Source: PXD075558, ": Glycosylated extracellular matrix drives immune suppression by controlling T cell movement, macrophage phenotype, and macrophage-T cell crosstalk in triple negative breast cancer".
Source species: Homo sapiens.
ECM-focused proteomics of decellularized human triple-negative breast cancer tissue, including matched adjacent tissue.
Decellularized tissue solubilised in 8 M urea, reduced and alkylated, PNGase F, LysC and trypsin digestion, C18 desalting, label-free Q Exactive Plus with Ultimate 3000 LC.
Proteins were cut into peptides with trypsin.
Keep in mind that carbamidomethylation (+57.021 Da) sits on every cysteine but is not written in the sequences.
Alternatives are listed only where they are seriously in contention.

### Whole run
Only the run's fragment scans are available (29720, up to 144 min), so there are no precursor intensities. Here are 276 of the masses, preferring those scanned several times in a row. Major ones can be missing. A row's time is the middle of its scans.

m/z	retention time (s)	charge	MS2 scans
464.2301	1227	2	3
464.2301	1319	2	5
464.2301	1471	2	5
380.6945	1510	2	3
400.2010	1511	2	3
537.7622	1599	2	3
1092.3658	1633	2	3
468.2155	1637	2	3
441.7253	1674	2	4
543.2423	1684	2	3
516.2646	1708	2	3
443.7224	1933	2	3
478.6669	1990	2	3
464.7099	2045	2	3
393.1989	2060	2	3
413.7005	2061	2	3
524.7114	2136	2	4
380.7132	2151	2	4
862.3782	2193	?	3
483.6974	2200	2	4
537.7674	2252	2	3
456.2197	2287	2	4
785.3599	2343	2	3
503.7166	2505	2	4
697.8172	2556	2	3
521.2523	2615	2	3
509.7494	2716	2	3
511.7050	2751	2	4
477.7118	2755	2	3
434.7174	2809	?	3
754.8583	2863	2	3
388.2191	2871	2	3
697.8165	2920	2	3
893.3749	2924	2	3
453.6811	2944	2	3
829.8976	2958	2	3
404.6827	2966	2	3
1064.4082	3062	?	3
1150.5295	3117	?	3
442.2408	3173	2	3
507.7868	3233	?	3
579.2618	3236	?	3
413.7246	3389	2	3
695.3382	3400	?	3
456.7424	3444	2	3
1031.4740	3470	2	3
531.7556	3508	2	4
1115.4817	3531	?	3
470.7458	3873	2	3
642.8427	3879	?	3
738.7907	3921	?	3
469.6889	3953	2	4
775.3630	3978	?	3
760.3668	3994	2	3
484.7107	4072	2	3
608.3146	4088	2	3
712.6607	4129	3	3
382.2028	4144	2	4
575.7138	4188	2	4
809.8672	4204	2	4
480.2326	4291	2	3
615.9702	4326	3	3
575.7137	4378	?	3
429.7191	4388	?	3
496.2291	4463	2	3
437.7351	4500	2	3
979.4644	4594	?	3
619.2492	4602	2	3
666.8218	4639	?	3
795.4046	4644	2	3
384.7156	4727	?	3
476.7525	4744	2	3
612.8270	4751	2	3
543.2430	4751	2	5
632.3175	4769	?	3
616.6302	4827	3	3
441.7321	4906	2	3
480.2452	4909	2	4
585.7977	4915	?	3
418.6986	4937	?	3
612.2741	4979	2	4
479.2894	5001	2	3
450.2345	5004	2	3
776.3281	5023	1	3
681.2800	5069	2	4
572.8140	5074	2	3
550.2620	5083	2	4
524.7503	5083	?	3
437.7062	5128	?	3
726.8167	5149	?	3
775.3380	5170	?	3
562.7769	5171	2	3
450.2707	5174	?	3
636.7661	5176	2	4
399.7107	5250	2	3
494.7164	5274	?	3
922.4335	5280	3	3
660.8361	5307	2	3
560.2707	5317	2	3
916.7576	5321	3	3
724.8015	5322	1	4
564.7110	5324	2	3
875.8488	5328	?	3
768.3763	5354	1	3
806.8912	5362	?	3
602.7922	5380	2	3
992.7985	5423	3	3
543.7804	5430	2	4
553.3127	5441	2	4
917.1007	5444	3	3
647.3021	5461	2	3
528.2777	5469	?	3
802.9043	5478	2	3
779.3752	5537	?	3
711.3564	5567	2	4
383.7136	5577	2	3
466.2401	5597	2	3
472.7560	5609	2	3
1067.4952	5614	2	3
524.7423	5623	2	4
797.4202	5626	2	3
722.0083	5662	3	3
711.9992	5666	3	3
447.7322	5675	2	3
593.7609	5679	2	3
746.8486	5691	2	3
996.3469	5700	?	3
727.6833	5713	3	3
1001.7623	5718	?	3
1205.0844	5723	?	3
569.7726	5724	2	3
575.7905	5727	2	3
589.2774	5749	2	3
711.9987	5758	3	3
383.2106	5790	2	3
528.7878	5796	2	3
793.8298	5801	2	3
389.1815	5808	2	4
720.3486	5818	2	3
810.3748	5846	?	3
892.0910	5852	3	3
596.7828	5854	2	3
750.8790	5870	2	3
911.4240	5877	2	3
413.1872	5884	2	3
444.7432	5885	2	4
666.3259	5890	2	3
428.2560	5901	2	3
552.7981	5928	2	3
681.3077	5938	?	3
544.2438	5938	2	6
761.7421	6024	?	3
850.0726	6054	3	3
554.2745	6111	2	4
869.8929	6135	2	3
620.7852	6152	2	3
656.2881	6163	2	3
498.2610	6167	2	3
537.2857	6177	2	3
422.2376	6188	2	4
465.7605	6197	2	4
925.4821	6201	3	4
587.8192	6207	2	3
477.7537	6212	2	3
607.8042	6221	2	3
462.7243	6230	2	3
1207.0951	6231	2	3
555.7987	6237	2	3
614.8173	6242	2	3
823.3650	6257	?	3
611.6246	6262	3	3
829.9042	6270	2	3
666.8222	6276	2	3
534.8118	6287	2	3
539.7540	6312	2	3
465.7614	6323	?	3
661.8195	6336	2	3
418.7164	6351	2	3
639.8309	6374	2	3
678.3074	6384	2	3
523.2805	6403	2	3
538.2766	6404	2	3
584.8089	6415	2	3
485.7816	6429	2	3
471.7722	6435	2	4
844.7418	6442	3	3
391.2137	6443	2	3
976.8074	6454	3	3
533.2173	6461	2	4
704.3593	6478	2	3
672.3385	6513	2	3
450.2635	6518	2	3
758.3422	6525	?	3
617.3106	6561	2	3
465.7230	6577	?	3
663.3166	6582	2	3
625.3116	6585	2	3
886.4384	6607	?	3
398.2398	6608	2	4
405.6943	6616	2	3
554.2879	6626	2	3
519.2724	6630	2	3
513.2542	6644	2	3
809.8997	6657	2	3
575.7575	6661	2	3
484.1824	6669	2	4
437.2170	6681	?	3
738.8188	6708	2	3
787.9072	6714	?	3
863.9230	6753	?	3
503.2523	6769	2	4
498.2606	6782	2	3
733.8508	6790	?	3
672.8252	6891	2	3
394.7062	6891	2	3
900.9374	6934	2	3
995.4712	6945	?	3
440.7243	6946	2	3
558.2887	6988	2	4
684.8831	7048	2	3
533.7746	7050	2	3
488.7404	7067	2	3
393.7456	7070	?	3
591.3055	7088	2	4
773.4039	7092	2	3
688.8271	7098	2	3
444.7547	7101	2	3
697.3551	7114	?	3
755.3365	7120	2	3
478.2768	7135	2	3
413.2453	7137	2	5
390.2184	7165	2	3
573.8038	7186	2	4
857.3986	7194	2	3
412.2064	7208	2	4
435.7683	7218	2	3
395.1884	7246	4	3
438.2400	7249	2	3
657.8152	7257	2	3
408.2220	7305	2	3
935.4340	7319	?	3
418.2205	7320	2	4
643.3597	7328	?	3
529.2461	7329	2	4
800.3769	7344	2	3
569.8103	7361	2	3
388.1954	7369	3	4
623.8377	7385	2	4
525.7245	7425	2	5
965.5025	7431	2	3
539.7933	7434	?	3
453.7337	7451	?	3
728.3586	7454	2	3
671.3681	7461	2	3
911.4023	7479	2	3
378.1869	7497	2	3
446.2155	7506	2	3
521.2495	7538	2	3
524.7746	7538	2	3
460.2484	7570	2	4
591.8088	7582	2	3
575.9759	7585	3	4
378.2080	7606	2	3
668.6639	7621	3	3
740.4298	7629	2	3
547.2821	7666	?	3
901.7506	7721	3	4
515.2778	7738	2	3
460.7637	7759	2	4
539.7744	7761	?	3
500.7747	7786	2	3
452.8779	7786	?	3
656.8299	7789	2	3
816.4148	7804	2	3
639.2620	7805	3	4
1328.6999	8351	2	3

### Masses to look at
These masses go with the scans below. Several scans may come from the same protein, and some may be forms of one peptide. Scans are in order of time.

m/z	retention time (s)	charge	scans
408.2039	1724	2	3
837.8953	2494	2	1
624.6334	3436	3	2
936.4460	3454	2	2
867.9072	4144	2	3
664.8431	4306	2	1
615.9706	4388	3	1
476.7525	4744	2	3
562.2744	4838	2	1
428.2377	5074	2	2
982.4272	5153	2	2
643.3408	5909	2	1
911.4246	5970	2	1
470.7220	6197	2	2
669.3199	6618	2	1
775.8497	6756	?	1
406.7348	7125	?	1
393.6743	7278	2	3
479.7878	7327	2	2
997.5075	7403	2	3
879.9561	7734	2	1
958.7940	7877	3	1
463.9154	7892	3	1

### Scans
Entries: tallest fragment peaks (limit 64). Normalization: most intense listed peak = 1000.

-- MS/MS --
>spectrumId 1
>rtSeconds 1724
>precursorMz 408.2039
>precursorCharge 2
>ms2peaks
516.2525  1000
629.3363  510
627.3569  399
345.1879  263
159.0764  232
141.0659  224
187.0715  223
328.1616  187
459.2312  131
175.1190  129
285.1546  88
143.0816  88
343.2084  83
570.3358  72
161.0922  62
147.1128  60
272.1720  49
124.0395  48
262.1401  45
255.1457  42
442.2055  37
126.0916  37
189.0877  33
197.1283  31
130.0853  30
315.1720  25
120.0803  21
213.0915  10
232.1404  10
Possible identities:
1) GEIGNP[Oxidation]GR (prob. 0.90)
Annotated peaks:
  516.2525 y5
  629.3363 y6
  345.1879 y3
  159.0764 a2
  187.0715 b2
  328.1616 y3-17
  459.2312 y4
  175.1190 y1
  285.1546 int(IGN)
  442.2055 y4-17
  315.1720 y6^2+
  232.1404 y2

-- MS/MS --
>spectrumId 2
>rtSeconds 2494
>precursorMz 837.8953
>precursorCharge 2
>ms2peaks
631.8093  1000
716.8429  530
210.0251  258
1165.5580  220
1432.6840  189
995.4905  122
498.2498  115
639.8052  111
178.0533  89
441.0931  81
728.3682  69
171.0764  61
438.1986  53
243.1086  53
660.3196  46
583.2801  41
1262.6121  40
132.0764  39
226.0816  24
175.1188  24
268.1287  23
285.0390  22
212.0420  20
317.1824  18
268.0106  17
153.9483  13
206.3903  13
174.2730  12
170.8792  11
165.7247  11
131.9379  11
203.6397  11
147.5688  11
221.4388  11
Possible identities:
1) NQP[Oxidation]GPP[Oxidation]GPP[Oxidation]GPP[Oxidation]GSAGAR (prob. 0.35)
2) none of these (prob. 0.65)
Annotated peaks:
  631.8093 y14^2+
  716.8429 y16^2+
  1165.5580 y13
  1432.6840 y16
  995.4905 y11
  498.2498 y11^2+
  728.3682 y8
  171.0764 int(P[Oxidation]G)
  438.1986 int(P[Oxidation]GPP[Oxidation]G)
  243.1086 b2
  660.3196 y15^2+
  583.2801 y13^2+
  1262.6121 y14
  226.0816 b2-17
  175.1188 y1
  268.1287 int(P[Oxidation]GP)

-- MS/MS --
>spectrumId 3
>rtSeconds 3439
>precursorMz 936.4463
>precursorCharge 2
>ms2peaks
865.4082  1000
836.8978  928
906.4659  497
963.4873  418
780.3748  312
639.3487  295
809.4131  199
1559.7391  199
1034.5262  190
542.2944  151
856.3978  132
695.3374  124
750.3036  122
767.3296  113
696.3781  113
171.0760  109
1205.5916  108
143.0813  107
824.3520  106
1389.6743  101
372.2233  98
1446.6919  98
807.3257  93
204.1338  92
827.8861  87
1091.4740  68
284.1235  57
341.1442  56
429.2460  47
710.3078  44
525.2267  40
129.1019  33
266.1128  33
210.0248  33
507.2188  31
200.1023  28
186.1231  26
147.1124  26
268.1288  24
Possible identities:
1) VGPP[Oxidation]GSNGNP[Oxidation]GPP[Oxidation]GPPGPSGK (prob. 0.35)
2) none of these (prob. 0.65)
Annotated peaks:
  906.4659 y10
  963.4873 y11
  639.3487 y7
  809.4131 y9
  542.2944 y6
  204.1338 y2
  129.1019 a2
  186.1231 y2-18
  147.1124 y1
  268.1288 int(GPP[Oxidation])

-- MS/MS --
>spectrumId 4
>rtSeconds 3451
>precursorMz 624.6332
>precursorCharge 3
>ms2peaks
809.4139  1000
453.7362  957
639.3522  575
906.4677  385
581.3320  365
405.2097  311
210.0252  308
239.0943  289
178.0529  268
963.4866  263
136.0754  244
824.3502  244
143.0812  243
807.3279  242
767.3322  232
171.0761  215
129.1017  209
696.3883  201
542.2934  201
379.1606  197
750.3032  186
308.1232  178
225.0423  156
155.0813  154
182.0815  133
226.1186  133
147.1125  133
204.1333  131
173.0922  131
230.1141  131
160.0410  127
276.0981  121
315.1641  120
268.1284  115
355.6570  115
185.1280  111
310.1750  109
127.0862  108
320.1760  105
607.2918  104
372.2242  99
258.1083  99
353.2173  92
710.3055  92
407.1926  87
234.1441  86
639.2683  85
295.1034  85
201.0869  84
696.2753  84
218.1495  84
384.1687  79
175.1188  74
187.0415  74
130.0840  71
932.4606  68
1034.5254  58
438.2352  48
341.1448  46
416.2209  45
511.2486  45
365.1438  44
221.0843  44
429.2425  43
Possible identities:
1) VGPP[Oxidation]GSNGNP[Oxidation]GPP[Oxidation]GPPGPSGK (prob. 0.25)
2) none of these (prob. 0.75)
Annotated peaks:
  809.4139 y9
  453.7362 y10^2+
  639.3522 y7
  906.4677 y10
  405.2097 y9^2+
  963.4866 y11
  129.1017 a2
  542.2934 y6
  147.1125 y1
  204.1333 y2
  268.1284 int(GPP[Oxidation])
  320.1760 y7^2+
  258.1083 int(P[Oxidation]GS)
  130.0840 y1-17
  511.2486 b6

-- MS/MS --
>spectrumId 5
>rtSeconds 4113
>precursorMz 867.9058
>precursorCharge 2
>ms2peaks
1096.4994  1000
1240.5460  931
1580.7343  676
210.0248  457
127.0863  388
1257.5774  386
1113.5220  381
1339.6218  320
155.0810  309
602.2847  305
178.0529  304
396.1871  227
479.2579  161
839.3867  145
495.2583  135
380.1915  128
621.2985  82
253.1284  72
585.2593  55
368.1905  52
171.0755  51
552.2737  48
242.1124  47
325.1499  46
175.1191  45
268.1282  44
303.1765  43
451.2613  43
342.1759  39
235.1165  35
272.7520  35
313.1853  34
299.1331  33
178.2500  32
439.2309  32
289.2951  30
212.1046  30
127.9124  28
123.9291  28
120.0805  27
Possible identities: unassigned

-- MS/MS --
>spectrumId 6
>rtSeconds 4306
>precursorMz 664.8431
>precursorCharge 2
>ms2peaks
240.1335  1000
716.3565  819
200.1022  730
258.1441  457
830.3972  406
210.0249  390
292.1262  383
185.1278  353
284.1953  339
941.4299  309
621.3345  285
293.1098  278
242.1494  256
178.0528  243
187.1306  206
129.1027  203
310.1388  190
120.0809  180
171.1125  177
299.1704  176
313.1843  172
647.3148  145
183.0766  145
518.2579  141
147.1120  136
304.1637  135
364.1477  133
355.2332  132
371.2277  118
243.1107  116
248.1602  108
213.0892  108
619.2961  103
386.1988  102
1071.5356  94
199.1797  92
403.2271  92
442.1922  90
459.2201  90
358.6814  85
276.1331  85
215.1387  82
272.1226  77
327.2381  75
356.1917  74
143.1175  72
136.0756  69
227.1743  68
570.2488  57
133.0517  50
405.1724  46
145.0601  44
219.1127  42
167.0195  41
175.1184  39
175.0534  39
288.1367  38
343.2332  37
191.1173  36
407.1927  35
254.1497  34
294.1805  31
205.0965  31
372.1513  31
Possible identities:
1) [Carbamyl]-TIIQNPTDQQK (prob. 0.90)
Annotated peaks:
  240.1335 b2-18
  716.3565 y6
  258.1441 b2
  830.3972 y7
  941.4299 y8-17
  129.1027 y1-18
  518.2579 y4
  147.1120 y1
  355.2332 int(IIQ)
  371.2277 b3
  619.2961 y5
  386.1988 y3-17
  1071.5356 y9
  403.2271 y3
  442.1922 int(PTDQ)
  358.6814 y6^2+
  356.1917 int(IQN)
  570.2488 int(PTDQQ)
  145.0601 b1
  343.2332 a3
  407.1927 y7-17^2+
  372.1513 int(DQQ)

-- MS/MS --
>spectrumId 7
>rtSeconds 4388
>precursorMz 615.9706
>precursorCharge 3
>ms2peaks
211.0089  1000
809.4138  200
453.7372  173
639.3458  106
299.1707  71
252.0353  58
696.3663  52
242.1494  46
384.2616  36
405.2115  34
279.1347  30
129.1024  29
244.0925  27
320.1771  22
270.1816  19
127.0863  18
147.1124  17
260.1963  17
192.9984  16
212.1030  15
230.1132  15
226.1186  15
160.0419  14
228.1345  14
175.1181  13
Possible identities:
1) TGP[Oxidation]P[Oxidation]GPSGISGPP[Oxidation]GPP[Oxidation]GPAGK (prob. 0.15)
2) TGPP[Oxidation]GP[Oxidation]SGISGPP[Oxidation]GPP[Oxidation]GPAGK (prob. 0.15)
3) none of these (prob. 0.70)
The peaks do not settle the modification site.
Annotated peaks under the best match:
  809.4138 y9
  453.7372 y10^2+
  639.3458 y7
  696.3663 y8
  405.2115 y9^2+
  129.1024 y1-18
  320.1771 y7^2+
  147.1124 y1
  226.1186 int(GPA)

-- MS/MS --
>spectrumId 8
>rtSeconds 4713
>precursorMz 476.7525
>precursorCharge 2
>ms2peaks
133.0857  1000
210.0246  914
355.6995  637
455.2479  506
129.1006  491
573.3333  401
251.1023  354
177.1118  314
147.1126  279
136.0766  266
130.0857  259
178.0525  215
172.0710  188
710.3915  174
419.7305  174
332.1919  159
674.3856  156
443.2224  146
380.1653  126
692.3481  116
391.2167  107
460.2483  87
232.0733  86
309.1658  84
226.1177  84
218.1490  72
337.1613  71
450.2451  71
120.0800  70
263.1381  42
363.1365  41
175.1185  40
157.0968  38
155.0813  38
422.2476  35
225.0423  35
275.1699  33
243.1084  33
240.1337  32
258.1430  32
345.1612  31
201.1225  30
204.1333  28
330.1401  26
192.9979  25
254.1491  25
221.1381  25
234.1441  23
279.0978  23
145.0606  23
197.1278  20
Possible identities:
1) [Carbamyl]-AGAHLQGGAK (prob. 0.85)
2) none of these (prob. 0.15)
Annotated peaks:
  355.6995 y7^2+
  129.1006 y1-18
  573.3333 y6
  147.1126 y1
  130.0857 y1-17
  172.0710 b2
  710.3915 y7
  419.7305 y9^2+
  332.1919 y4
  443.2224 y5-17
  380.1653 b4
  391.2167 y8^2+
  460.2483 y5
  218.1490 y2
  450.2451 int(AHLQ)
  275.1699 y3
  243.1084 b3
  258.1430 y3-17
  201.1225 y2-17

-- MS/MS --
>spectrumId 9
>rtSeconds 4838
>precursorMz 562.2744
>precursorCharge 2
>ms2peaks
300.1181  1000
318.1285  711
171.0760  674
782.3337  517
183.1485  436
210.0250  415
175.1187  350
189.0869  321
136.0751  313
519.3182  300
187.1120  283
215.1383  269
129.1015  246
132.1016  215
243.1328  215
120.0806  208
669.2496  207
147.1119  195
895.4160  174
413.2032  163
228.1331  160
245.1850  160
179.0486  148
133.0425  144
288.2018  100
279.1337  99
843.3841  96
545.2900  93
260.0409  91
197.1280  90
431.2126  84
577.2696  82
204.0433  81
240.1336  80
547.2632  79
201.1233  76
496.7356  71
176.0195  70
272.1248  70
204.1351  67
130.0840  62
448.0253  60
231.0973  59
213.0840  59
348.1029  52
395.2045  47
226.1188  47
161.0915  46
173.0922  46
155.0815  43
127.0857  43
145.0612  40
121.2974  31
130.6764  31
Possible identities: no peptide assigned

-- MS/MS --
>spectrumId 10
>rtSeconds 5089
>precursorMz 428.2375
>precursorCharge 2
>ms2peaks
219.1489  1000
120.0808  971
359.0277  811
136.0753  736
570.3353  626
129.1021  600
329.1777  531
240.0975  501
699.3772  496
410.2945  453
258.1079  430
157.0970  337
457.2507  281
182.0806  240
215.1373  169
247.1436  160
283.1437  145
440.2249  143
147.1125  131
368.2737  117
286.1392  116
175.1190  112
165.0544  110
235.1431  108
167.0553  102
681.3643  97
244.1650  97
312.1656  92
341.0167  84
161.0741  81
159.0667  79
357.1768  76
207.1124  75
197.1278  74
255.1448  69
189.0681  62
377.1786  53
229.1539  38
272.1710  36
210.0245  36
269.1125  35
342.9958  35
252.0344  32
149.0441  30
Possible identities:
1) [Carbamyl]-LELQGPR (prob. 0.85)
2) none of these (prob. 0.15)
Annotated peaks:
  570.3353 y5
  129.1021 a1
  699.3772 y6
  157.0970 b1
  457.2507 y4
  440.2249 y4-17
  286.1392 b2
  175.1190 y1
  312.1656 y3-17
  255.1448 y2-17
  272.1710 y2

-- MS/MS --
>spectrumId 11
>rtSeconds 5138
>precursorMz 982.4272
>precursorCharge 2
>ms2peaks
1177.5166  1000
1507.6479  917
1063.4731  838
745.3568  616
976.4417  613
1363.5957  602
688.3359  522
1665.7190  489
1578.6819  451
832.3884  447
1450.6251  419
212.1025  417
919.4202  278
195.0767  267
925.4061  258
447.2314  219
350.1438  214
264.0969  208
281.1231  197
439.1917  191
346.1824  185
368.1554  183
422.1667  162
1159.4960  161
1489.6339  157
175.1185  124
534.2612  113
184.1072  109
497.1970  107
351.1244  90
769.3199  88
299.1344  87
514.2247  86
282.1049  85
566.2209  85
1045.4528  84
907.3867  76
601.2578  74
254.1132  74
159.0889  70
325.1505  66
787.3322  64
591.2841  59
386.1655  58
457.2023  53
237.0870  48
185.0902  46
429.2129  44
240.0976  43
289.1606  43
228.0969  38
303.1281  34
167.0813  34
Possible identities:
1) NPSSAGSWNSGSSGPGSTGNR (prob. 0.99)
Annotated peaks:
  1177.5166 y13
  1507.6479 y16
  1063.4731 y12
  745.3568 y8
  976.4417 y11
  1363.5957 y14
  688.3359 y7
  1665.7190 y18
  1578.6819 y17
  832.3884 y9
  1450.6251 y15
  212.1025 b2
  919.4202 y10
  195.0767 b2-17
  925.4061 y20^2+
  447.2314 y4
  281.1231 b3-18
  439.1917 b5-18
  346.1824 y3
  368.1554 b4-18
  1159.4960 y13-18
  1489.6339 y16-18
  175.1185 y1
  534.2612 y5
  184.1072 a2
  497.1970 b6-17
  769.3199 b8-18
  299.1344 b3
  514.2247 b6
  282.1049 b3-17
  601.2578 b7
  159.0889 imm. W
  787.3322 b8
  591.2841 y6
  386.1655 b4
  457.2023 b5
  185.0902 int(PS)
  289.1606 y2
  303.1281 int(SSAG)
  167.0813 int(PS-18)

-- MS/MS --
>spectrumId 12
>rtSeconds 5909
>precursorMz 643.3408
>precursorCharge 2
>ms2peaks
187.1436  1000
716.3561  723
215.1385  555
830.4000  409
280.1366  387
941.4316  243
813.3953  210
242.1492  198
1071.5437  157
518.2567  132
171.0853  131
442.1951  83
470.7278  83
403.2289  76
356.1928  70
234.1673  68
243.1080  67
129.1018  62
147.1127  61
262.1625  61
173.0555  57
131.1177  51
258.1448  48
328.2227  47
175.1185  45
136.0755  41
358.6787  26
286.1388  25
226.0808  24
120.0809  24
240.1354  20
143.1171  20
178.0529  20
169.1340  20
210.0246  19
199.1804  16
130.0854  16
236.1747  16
Relative to scan 6, the neutral mass is about 43.00 Da lighter. The peaks in common include scan 6's y1, y3, y4, y6, y6^2+, y7 and y9. Moved by the same mass: that scan's b2 to 215.1385, b3 to 328.2227.
Possible identities:
1) TIIQNPTDQQK (prob. 0.99)
Annotated peaks:
  187.1436 a2
  716.3561 y6
  215.1385 b2
  830.4000 y7
  941.4316 y8-17
  242.1492 int(IQ)
  1071.5437 y9
  518.2567 y4
  442.1951 int(PTDQ)
  470.7278 y8-18^2+
  403.2289 y3
  356.1928 int(IQN)
  243.1080 int(QN)
  129.1018 y1-18
  147.1127 y1
  258.1448 y2-17
  328.2227 b3
  358.6787 y6^2+
  130.0854 y1-17

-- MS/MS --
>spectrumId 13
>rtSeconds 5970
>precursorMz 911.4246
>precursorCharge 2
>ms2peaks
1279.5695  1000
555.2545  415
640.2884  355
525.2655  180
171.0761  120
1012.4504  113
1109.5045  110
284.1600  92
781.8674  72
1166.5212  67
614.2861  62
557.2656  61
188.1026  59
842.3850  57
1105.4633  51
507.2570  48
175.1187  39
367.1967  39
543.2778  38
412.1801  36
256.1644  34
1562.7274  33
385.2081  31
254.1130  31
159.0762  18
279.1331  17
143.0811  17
Possible identities:
1) TGTP[Oxidation]GLP[Oxidation]GPP[Oxidation]GPMGPP[Oxidation]GDR (prob. 0.70)
2) none of these (prob. 0.30)
Annotated peaks:
  1279.5695 y13
  555.2545 y11^2+
  640.2884 y13^2+
  525.2655 b6-18
  171.0761 int(P[Oxidation]G)
  1012.4504 y10
  1109.5045 y11
  284.1600 int(P[Oxidation]GL)
  781.8674 y16^2+
  1166.5212 y12
  614.2861 y6
  557.2656 y5
  842.3850 y8
  175.1187 y1
  543.2778 b6
  412.1801 b5-18
  1562.7274 y16
  385.2081 int(TP[Oxidation]GL)
  159.0762 b2
  143.0811 int(P[Oxidation]G-28)

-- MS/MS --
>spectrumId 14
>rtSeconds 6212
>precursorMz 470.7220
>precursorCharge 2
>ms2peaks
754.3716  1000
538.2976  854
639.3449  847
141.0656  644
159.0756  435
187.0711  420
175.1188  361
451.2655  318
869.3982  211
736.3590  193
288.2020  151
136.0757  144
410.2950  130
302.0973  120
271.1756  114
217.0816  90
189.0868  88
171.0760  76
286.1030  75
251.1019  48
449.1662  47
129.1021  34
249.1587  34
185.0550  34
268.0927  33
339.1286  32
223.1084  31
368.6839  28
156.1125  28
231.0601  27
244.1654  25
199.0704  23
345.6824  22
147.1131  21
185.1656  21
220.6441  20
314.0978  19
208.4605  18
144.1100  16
Possible identities:
1) DADLYTSR (prob. 0.55)
2) none of these (prob. 0.45)
Annotated peaks:
  754.3716 y6
  639.3449 y5
  159.0756 a2
  187.0711 b2
  175.1188 y1
  736.3590 y6-18
  136.0757 imm. Y
  302.0973 b3
  189.0868 int(TS)
  171.0760 int(TS-18)
  368.6839 y6-18^2+

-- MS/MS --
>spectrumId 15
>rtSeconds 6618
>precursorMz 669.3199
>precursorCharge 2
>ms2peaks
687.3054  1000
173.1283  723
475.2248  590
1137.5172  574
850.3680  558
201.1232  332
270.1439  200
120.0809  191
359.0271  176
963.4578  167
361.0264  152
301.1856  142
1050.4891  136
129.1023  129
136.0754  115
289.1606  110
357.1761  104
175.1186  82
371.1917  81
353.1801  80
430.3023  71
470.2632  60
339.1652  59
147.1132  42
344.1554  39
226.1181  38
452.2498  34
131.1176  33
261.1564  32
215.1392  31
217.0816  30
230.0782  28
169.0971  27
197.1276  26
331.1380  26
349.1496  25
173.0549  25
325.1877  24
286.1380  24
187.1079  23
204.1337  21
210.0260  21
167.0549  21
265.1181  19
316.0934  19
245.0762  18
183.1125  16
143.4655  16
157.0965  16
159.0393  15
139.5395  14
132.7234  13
Possible identities:
1) TVSSLYPDGEGGR (prob. 0.99)
Annotated peaks:
  687.3054 y7
  173.1283 a2
  475.2248 y5
  1137.5172 y11
  850.3680 y8
  201.1232 b2
  270.1439 b3-18
  963.4578 y9
  1050.4891 y10
  136.0754 imm. Y
  289.1606 y3
  357.1761 b4-18
  175.1186 y1
  470.2632 b5-18
  344.1554 y7^2+
  169.0971 int(VS-18)
  173.0549 int(DG)
  187.1079 int(VS)
  183.1125 b2-18

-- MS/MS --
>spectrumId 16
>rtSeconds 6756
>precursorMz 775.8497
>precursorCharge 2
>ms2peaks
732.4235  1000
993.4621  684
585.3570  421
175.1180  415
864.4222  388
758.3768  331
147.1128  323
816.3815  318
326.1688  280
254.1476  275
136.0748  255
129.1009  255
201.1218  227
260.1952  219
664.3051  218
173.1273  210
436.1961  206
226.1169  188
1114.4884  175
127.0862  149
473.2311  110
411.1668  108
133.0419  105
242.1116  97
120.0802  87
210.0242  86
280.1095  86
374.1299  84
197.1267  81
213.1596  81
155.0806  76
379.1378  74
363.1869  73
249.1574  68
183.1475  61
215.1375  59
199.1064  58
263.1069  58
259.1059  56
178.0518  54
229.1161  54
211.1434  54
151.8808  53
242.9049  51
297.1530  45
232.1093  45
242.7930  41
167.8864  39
Possible identities:
1) GPSGCVESLEVTCR (prob. 0.90)
Annotated peaks:
  993.4621 y8
  175.1180 y1
  864.4222 y7
  664.3051 y5
  436.1961 y3
  127.0862 a2
  133.0419 imm. C(cam)
  242.1116 b3
  155.0806 b2

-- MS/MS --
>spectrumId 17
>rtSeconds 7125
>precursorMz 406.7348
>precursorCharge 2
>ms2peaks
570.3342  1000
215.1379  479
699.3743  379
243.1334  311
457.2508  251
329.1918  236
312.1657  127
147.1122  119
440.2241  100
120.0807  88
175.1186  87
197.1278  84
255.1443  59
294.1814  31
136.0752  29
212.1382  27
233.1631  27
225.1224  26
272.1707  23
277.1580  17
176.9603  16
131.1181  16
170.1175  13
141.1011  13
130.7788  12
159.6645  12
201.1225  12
Relative to scan 10, the neutral mass is about 43.01 Da lighter. Recurring here: scan 10's y1, y2, y4, y5 and y6. Shifted by that mass: scan 10's b2 to 243.1334.
Possible identities:
1) LELQGPR (prob. 0.98)
Annotated peaks:
  570.3342 y5
  215.1379 a2
  699.3743 y6
  243.1334 b2
  457.2508 y4
  329.1918 y3
  312.1657 y3-17
  440.2241 y4-17
  175.1186 y1
  255.1443 y2-17
  225.1224 b2-18
  272.1707 y2
  277.1580 y5-17^2+

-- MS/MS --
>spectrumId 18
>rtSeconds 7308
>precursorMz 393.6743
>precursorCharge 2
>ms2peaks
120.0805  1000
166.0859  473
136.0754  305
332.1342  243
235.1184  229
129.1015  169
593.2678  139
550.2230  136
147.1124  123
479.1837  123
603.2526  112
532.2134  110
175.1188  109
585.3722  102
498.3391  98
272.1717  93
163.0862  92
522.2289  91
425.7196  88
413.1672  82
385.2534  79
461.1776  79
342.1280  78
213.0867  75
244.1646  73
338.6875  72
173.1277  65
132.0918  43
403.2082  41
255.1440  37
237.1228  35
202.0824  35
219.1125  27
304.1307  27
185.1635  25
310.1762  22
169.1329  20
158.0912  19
Possible identities:
1) HPDEAAF (prob. 0.95)
Annotated peaks:
  120.0805 imm. F
  166.0859 y1
  332.1342 b3-18
  235.1184 b2
  550.2230 b5
  479.1837 b4
  603.2526 b6-18
  532.2134 b5-18
  522.2289 a5
  413.1672 int(PDEA)
  461.1776 b4-18
  342.1280 int(PDE)
  213.0867 int(PD)
  237.1228 y2
  219.1125 y2-18

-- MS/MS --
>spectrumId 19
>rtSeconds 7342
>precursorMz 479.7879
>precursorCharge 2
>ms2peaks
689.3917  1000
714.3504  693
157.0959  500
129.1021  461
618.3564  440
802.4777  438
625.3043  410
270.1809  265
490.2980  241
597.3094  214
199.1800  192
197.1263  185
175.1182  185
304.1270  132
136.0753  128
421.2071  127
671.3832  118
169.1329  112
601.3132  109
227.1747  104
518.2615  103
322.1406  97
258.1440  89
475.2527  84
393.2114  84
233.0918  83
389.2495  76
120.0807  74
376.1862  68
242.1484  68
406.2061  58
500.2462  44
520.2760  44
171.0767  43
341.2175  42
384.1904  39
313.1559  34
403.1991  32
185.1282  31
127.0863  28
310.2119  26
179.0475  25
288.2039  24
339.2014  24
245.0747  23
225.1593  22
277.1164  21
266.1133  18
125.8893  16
Possible identities:
1) [Carbamyl]-LLAQTTLR (prob. 0.90)
Annotated peaks:
  689.3917 y6
  157.0959 b1
  129.1021 a1
  618.3564 y5
  802.4777 y7
  270.1809 b2
  490.2980 y4
  175.1182 y1
  389.2495 y3
  341.2175 b3
  185.1282 int(LA)
  288.2039 y2

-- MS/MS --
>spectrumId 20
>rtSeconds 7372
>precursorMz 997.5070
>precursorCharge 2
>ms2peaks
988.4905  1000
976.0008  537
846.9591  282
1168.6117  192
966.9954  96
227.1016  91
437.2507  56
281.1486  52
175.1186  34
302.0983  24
Possible identities: unassigned

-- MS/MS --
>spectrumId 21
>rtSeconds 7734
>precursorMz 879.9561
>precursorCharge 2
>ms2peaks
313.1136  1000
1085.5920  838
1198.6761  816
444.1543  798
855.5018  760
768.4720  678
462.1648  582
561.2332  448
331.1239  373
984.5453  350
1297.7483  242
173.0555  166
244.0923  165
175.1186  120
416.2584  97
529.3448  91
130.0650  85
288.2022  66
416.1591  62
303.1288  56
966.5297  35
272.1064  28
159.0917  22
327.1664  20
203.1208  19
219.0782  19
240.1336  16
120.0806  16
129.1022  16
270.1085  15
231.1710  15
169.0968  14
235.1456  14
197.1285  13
Possible identities:
1) [Carbamyl]-EASMVITESPAALQLR (prob. 0.90)
Annotated peaks:
  313.1136 b3-18
  1085.5920 y10
  1198.6761 y11
  444.1543 b4-18
  855.5018 y8
  768.4720 y7
  462.1648 b4
  561.2332 b5
  331.1239 b3
  984.5453 y9
  1297.7483 y12
  173.0555 b1
  244.0923 b2
  175.1186 y1
  416.2584 y3
  529.3448 y4
  288.2022 y2
  303.1288 a3
  966.5297 y9-18
  327.1664 int(SPAA)
  219.0782 int(SM)
  240.1336 int(PAA)
  169.0968 int(PA)

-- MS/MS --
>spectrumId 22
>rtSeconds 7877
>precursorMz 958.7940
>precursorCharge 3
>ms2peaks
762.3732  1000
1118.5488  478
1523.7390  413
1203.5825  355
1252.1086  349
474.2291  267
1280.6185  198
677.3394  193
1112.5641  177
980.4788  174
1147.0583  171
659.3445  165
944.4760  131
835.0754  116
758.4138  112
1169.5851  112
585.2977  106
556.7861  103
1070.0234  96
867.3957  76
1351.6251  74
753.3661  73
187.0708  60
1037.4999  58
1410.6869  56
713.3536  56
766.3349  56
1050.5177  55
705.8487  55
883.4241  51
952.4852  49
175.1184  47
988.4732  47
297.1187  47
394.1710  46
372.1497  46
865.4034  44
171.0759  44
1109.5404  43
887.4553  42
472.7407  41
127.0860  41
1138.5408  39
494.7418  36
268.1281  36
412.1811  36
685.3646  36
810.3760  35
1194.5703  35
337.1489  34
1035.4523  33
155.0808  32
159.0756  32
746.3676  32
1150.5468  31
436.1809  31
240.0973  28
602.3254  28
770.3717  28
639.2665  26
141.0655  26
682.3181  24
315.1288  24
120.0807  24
Possible identities:
1) GEQGPP[Oxidation]GPP[Oxidation]GFQGLP[Oxidation]GPSGPAGEVGKP[Oxidation]GER (prob. 0.75)
2) none of these (prob. 0.25)
Annotated peaks:
  762.3732 y16^2+
  1118.5488 y23^2+
  1523.7390 y16
  1203.5825 y25^2+
  1252.1086 y26^2+
  474.2291 y4
  1280.6185 y27^2+
  677.3394 y14^2+
  1112.5641 y11
  1147.0583 y24^2+
  659.3445 y6
  944.4760 y9
  758.4138 y7
  1169.5851 y12
  585.2977 y12^2+
  556.7861 y11^2+
  1070.0234 y22^2+
  1351.6251 b14
  753.3661 y16-18^2+
  187.0708 b2
  1410.6869 y15
  705.8487 y15^2+
  175.1184 y1
  297.1187 b3-18
  372.1497 b4
  171.0759 int(P[Oxidation]G)
  1109.5404 y23-18^2+
  887.4553 y8
  472.7407 y9^2+
  127.0860 int(GP-28)
  1138.5408 y24-17^2+
  268.1281 int(GPP[Oxidation])
  412.1811 int(EQGP)
  1194.5703 y25-18^2+
  1035.4523 b11-18
  155.0808 int(GP)
  159.0756 a2
  602.3254 y5
  639.2665 b7
  315.1288 b3
  120.0807 imm. F

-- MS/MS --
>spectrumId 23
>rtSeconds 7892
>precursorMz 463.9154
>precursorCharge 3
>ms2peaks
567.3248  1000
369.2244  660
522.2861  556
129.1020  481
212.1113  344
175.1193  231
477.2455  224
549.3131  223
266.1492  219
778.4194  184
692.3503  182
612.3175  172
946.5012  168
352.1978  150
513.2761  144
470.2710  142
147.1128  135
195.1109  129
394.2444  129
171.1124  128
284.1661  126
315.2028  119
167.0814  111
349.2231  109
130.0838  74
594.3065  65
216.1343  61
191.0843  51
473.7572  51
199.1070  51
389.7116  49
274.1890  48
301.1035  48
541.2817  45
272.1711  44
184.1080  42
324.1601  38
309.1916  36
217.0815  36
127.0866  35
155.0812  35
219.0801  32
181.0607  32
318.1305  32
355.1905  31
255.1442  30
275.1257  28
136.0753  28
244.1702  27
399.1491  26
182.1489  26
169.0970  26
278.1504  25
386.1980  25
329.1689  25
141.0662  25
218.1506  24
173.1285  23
Possible identities:
1) MSKPPAPNPTPPR (prob. 0.99)
Annotated peaks:
  567.3248 y5
  369.2244 y3
  522.2861 y10^2+
  175.1193 y1
  477.2455 int(PPAPN)
  549.3131 y5-18
  266.1492 int(PPA)
  778.4194 y7
  692.3503 b7-17
  612.3175 b6
  946.5012 y9
  352.1978 y3-17
  513.2761 y10-18^2+
  470.2710 y4
  195.1109 int(PP)
  394.2444 int(KPPA)
  171.1124 int(PT-28)
  284.1661 y5^2+
  594.3065 b6-18
  216.1343 int(SK)
  191.0843 a2
  473.7572 y9^2+
  199.1070 int(PT)
  389.7116 y7^2+
  541.2817 b5
  272.1711 y2
  219.0801 b2
  355.1905 b7^2+
  255.1442 y2-17
  169.0970 int(PA)
  329.1689 b3-18

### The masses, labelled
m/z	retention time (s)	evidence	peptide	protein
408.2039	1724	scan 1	GEIGNP[Oxidation]GR	COL1A2
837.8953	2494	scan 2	NQP[Oxidation]GPP[Oxidation]GPP[Oxidation]GPP[Oxidation]GSAGAR (only a guess)	COL12A1, if the peptide is right
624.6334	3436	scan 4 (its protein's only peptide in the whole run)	VGPP[Oxidation]GSNGNP[Oxidation]GPP[Oxidation]GPPGPSGK (only a guess)	COL2A1, if the peptide is right (rests on one peptide)
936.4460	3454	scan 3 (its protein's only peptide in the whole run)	VGPP[Oxidation]GSNGNP[Oxidation]GPP[Oxidation]GPPGPSGK (only a guess)	COL2A1, if the peptide is right (rests on one peptide)
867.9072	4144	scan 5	unknown	-
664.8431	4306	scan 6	[Carbamyl]-TIIQNPTDQQK	PA2G4
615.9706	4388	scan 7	TGP[Oxidation]P[Oxidation]GPSGISGPP[Oxidation]GPP[Oxidation]GPAGK (only a guess)	COL1A2, if the peptide is right
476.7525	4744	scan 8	[Carbamyl]-AGAHLQGGAK	GAPDH
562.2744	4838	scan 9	unknown	-
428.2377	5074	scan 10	[Carbamyl]-LELQGPR	NCL (or a close relative)
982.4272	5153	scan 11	NPSSAGSWNSGSSGPGSTGNR	FGA
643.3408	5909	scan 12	TIIQNPTDQQK	PA2G4
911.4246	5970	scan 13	TGTP[Oxidation]GLP[Oxidation]GPP[Oxidation]GPMGPP[Oxidation]GDR (uncertain)	COL12A1, if the peptide is right
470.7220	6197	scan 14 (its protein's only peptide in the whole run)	DADLYTSR (uncertain)	BDNF, if the peptide is right (rests on one peptide)
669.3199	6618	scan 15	TVSSLYPDGEGGR	COL12A1
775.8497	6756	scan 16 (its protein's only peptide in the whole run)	GPSGCVESLEVTCR	QARS1 (rests on one peptide)
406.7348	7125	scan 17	LELQGPR	NCL (or a close relative)
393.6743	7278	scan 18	HPDEAAF	FGA
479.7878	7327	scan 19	[Carbamyl]-LLAQTTLR	STOM (or a close relative)
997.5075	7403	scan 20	unknown	-
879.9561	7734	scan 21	[Carbamyl]-EASMVITESPAALQLR	STOM
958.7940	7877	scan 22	GEQGPP[Oxidation]GPP[Oxidation]GFQGLP[Oxidation]GPSGPAGEVGKP[Oxidation]GER (uncertain)	COL1A2, if the peptide is right
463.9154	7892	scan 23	MSKPPAPNPTPPR	MAP2K3

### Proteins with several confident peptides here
- Scans 11 and 18: 2 peptides of Fibrinogen alpha chain (FGA, P02671). These scans cover residues 288-308 and 513-519 of its 866 residues.
- Scans 19 and 21: 2 peptides of Stomatin (STOM, P27105). These scans cover residues 145-152 and 236-251 of its 288 residues. 1 of the peptides could also come from a close relative.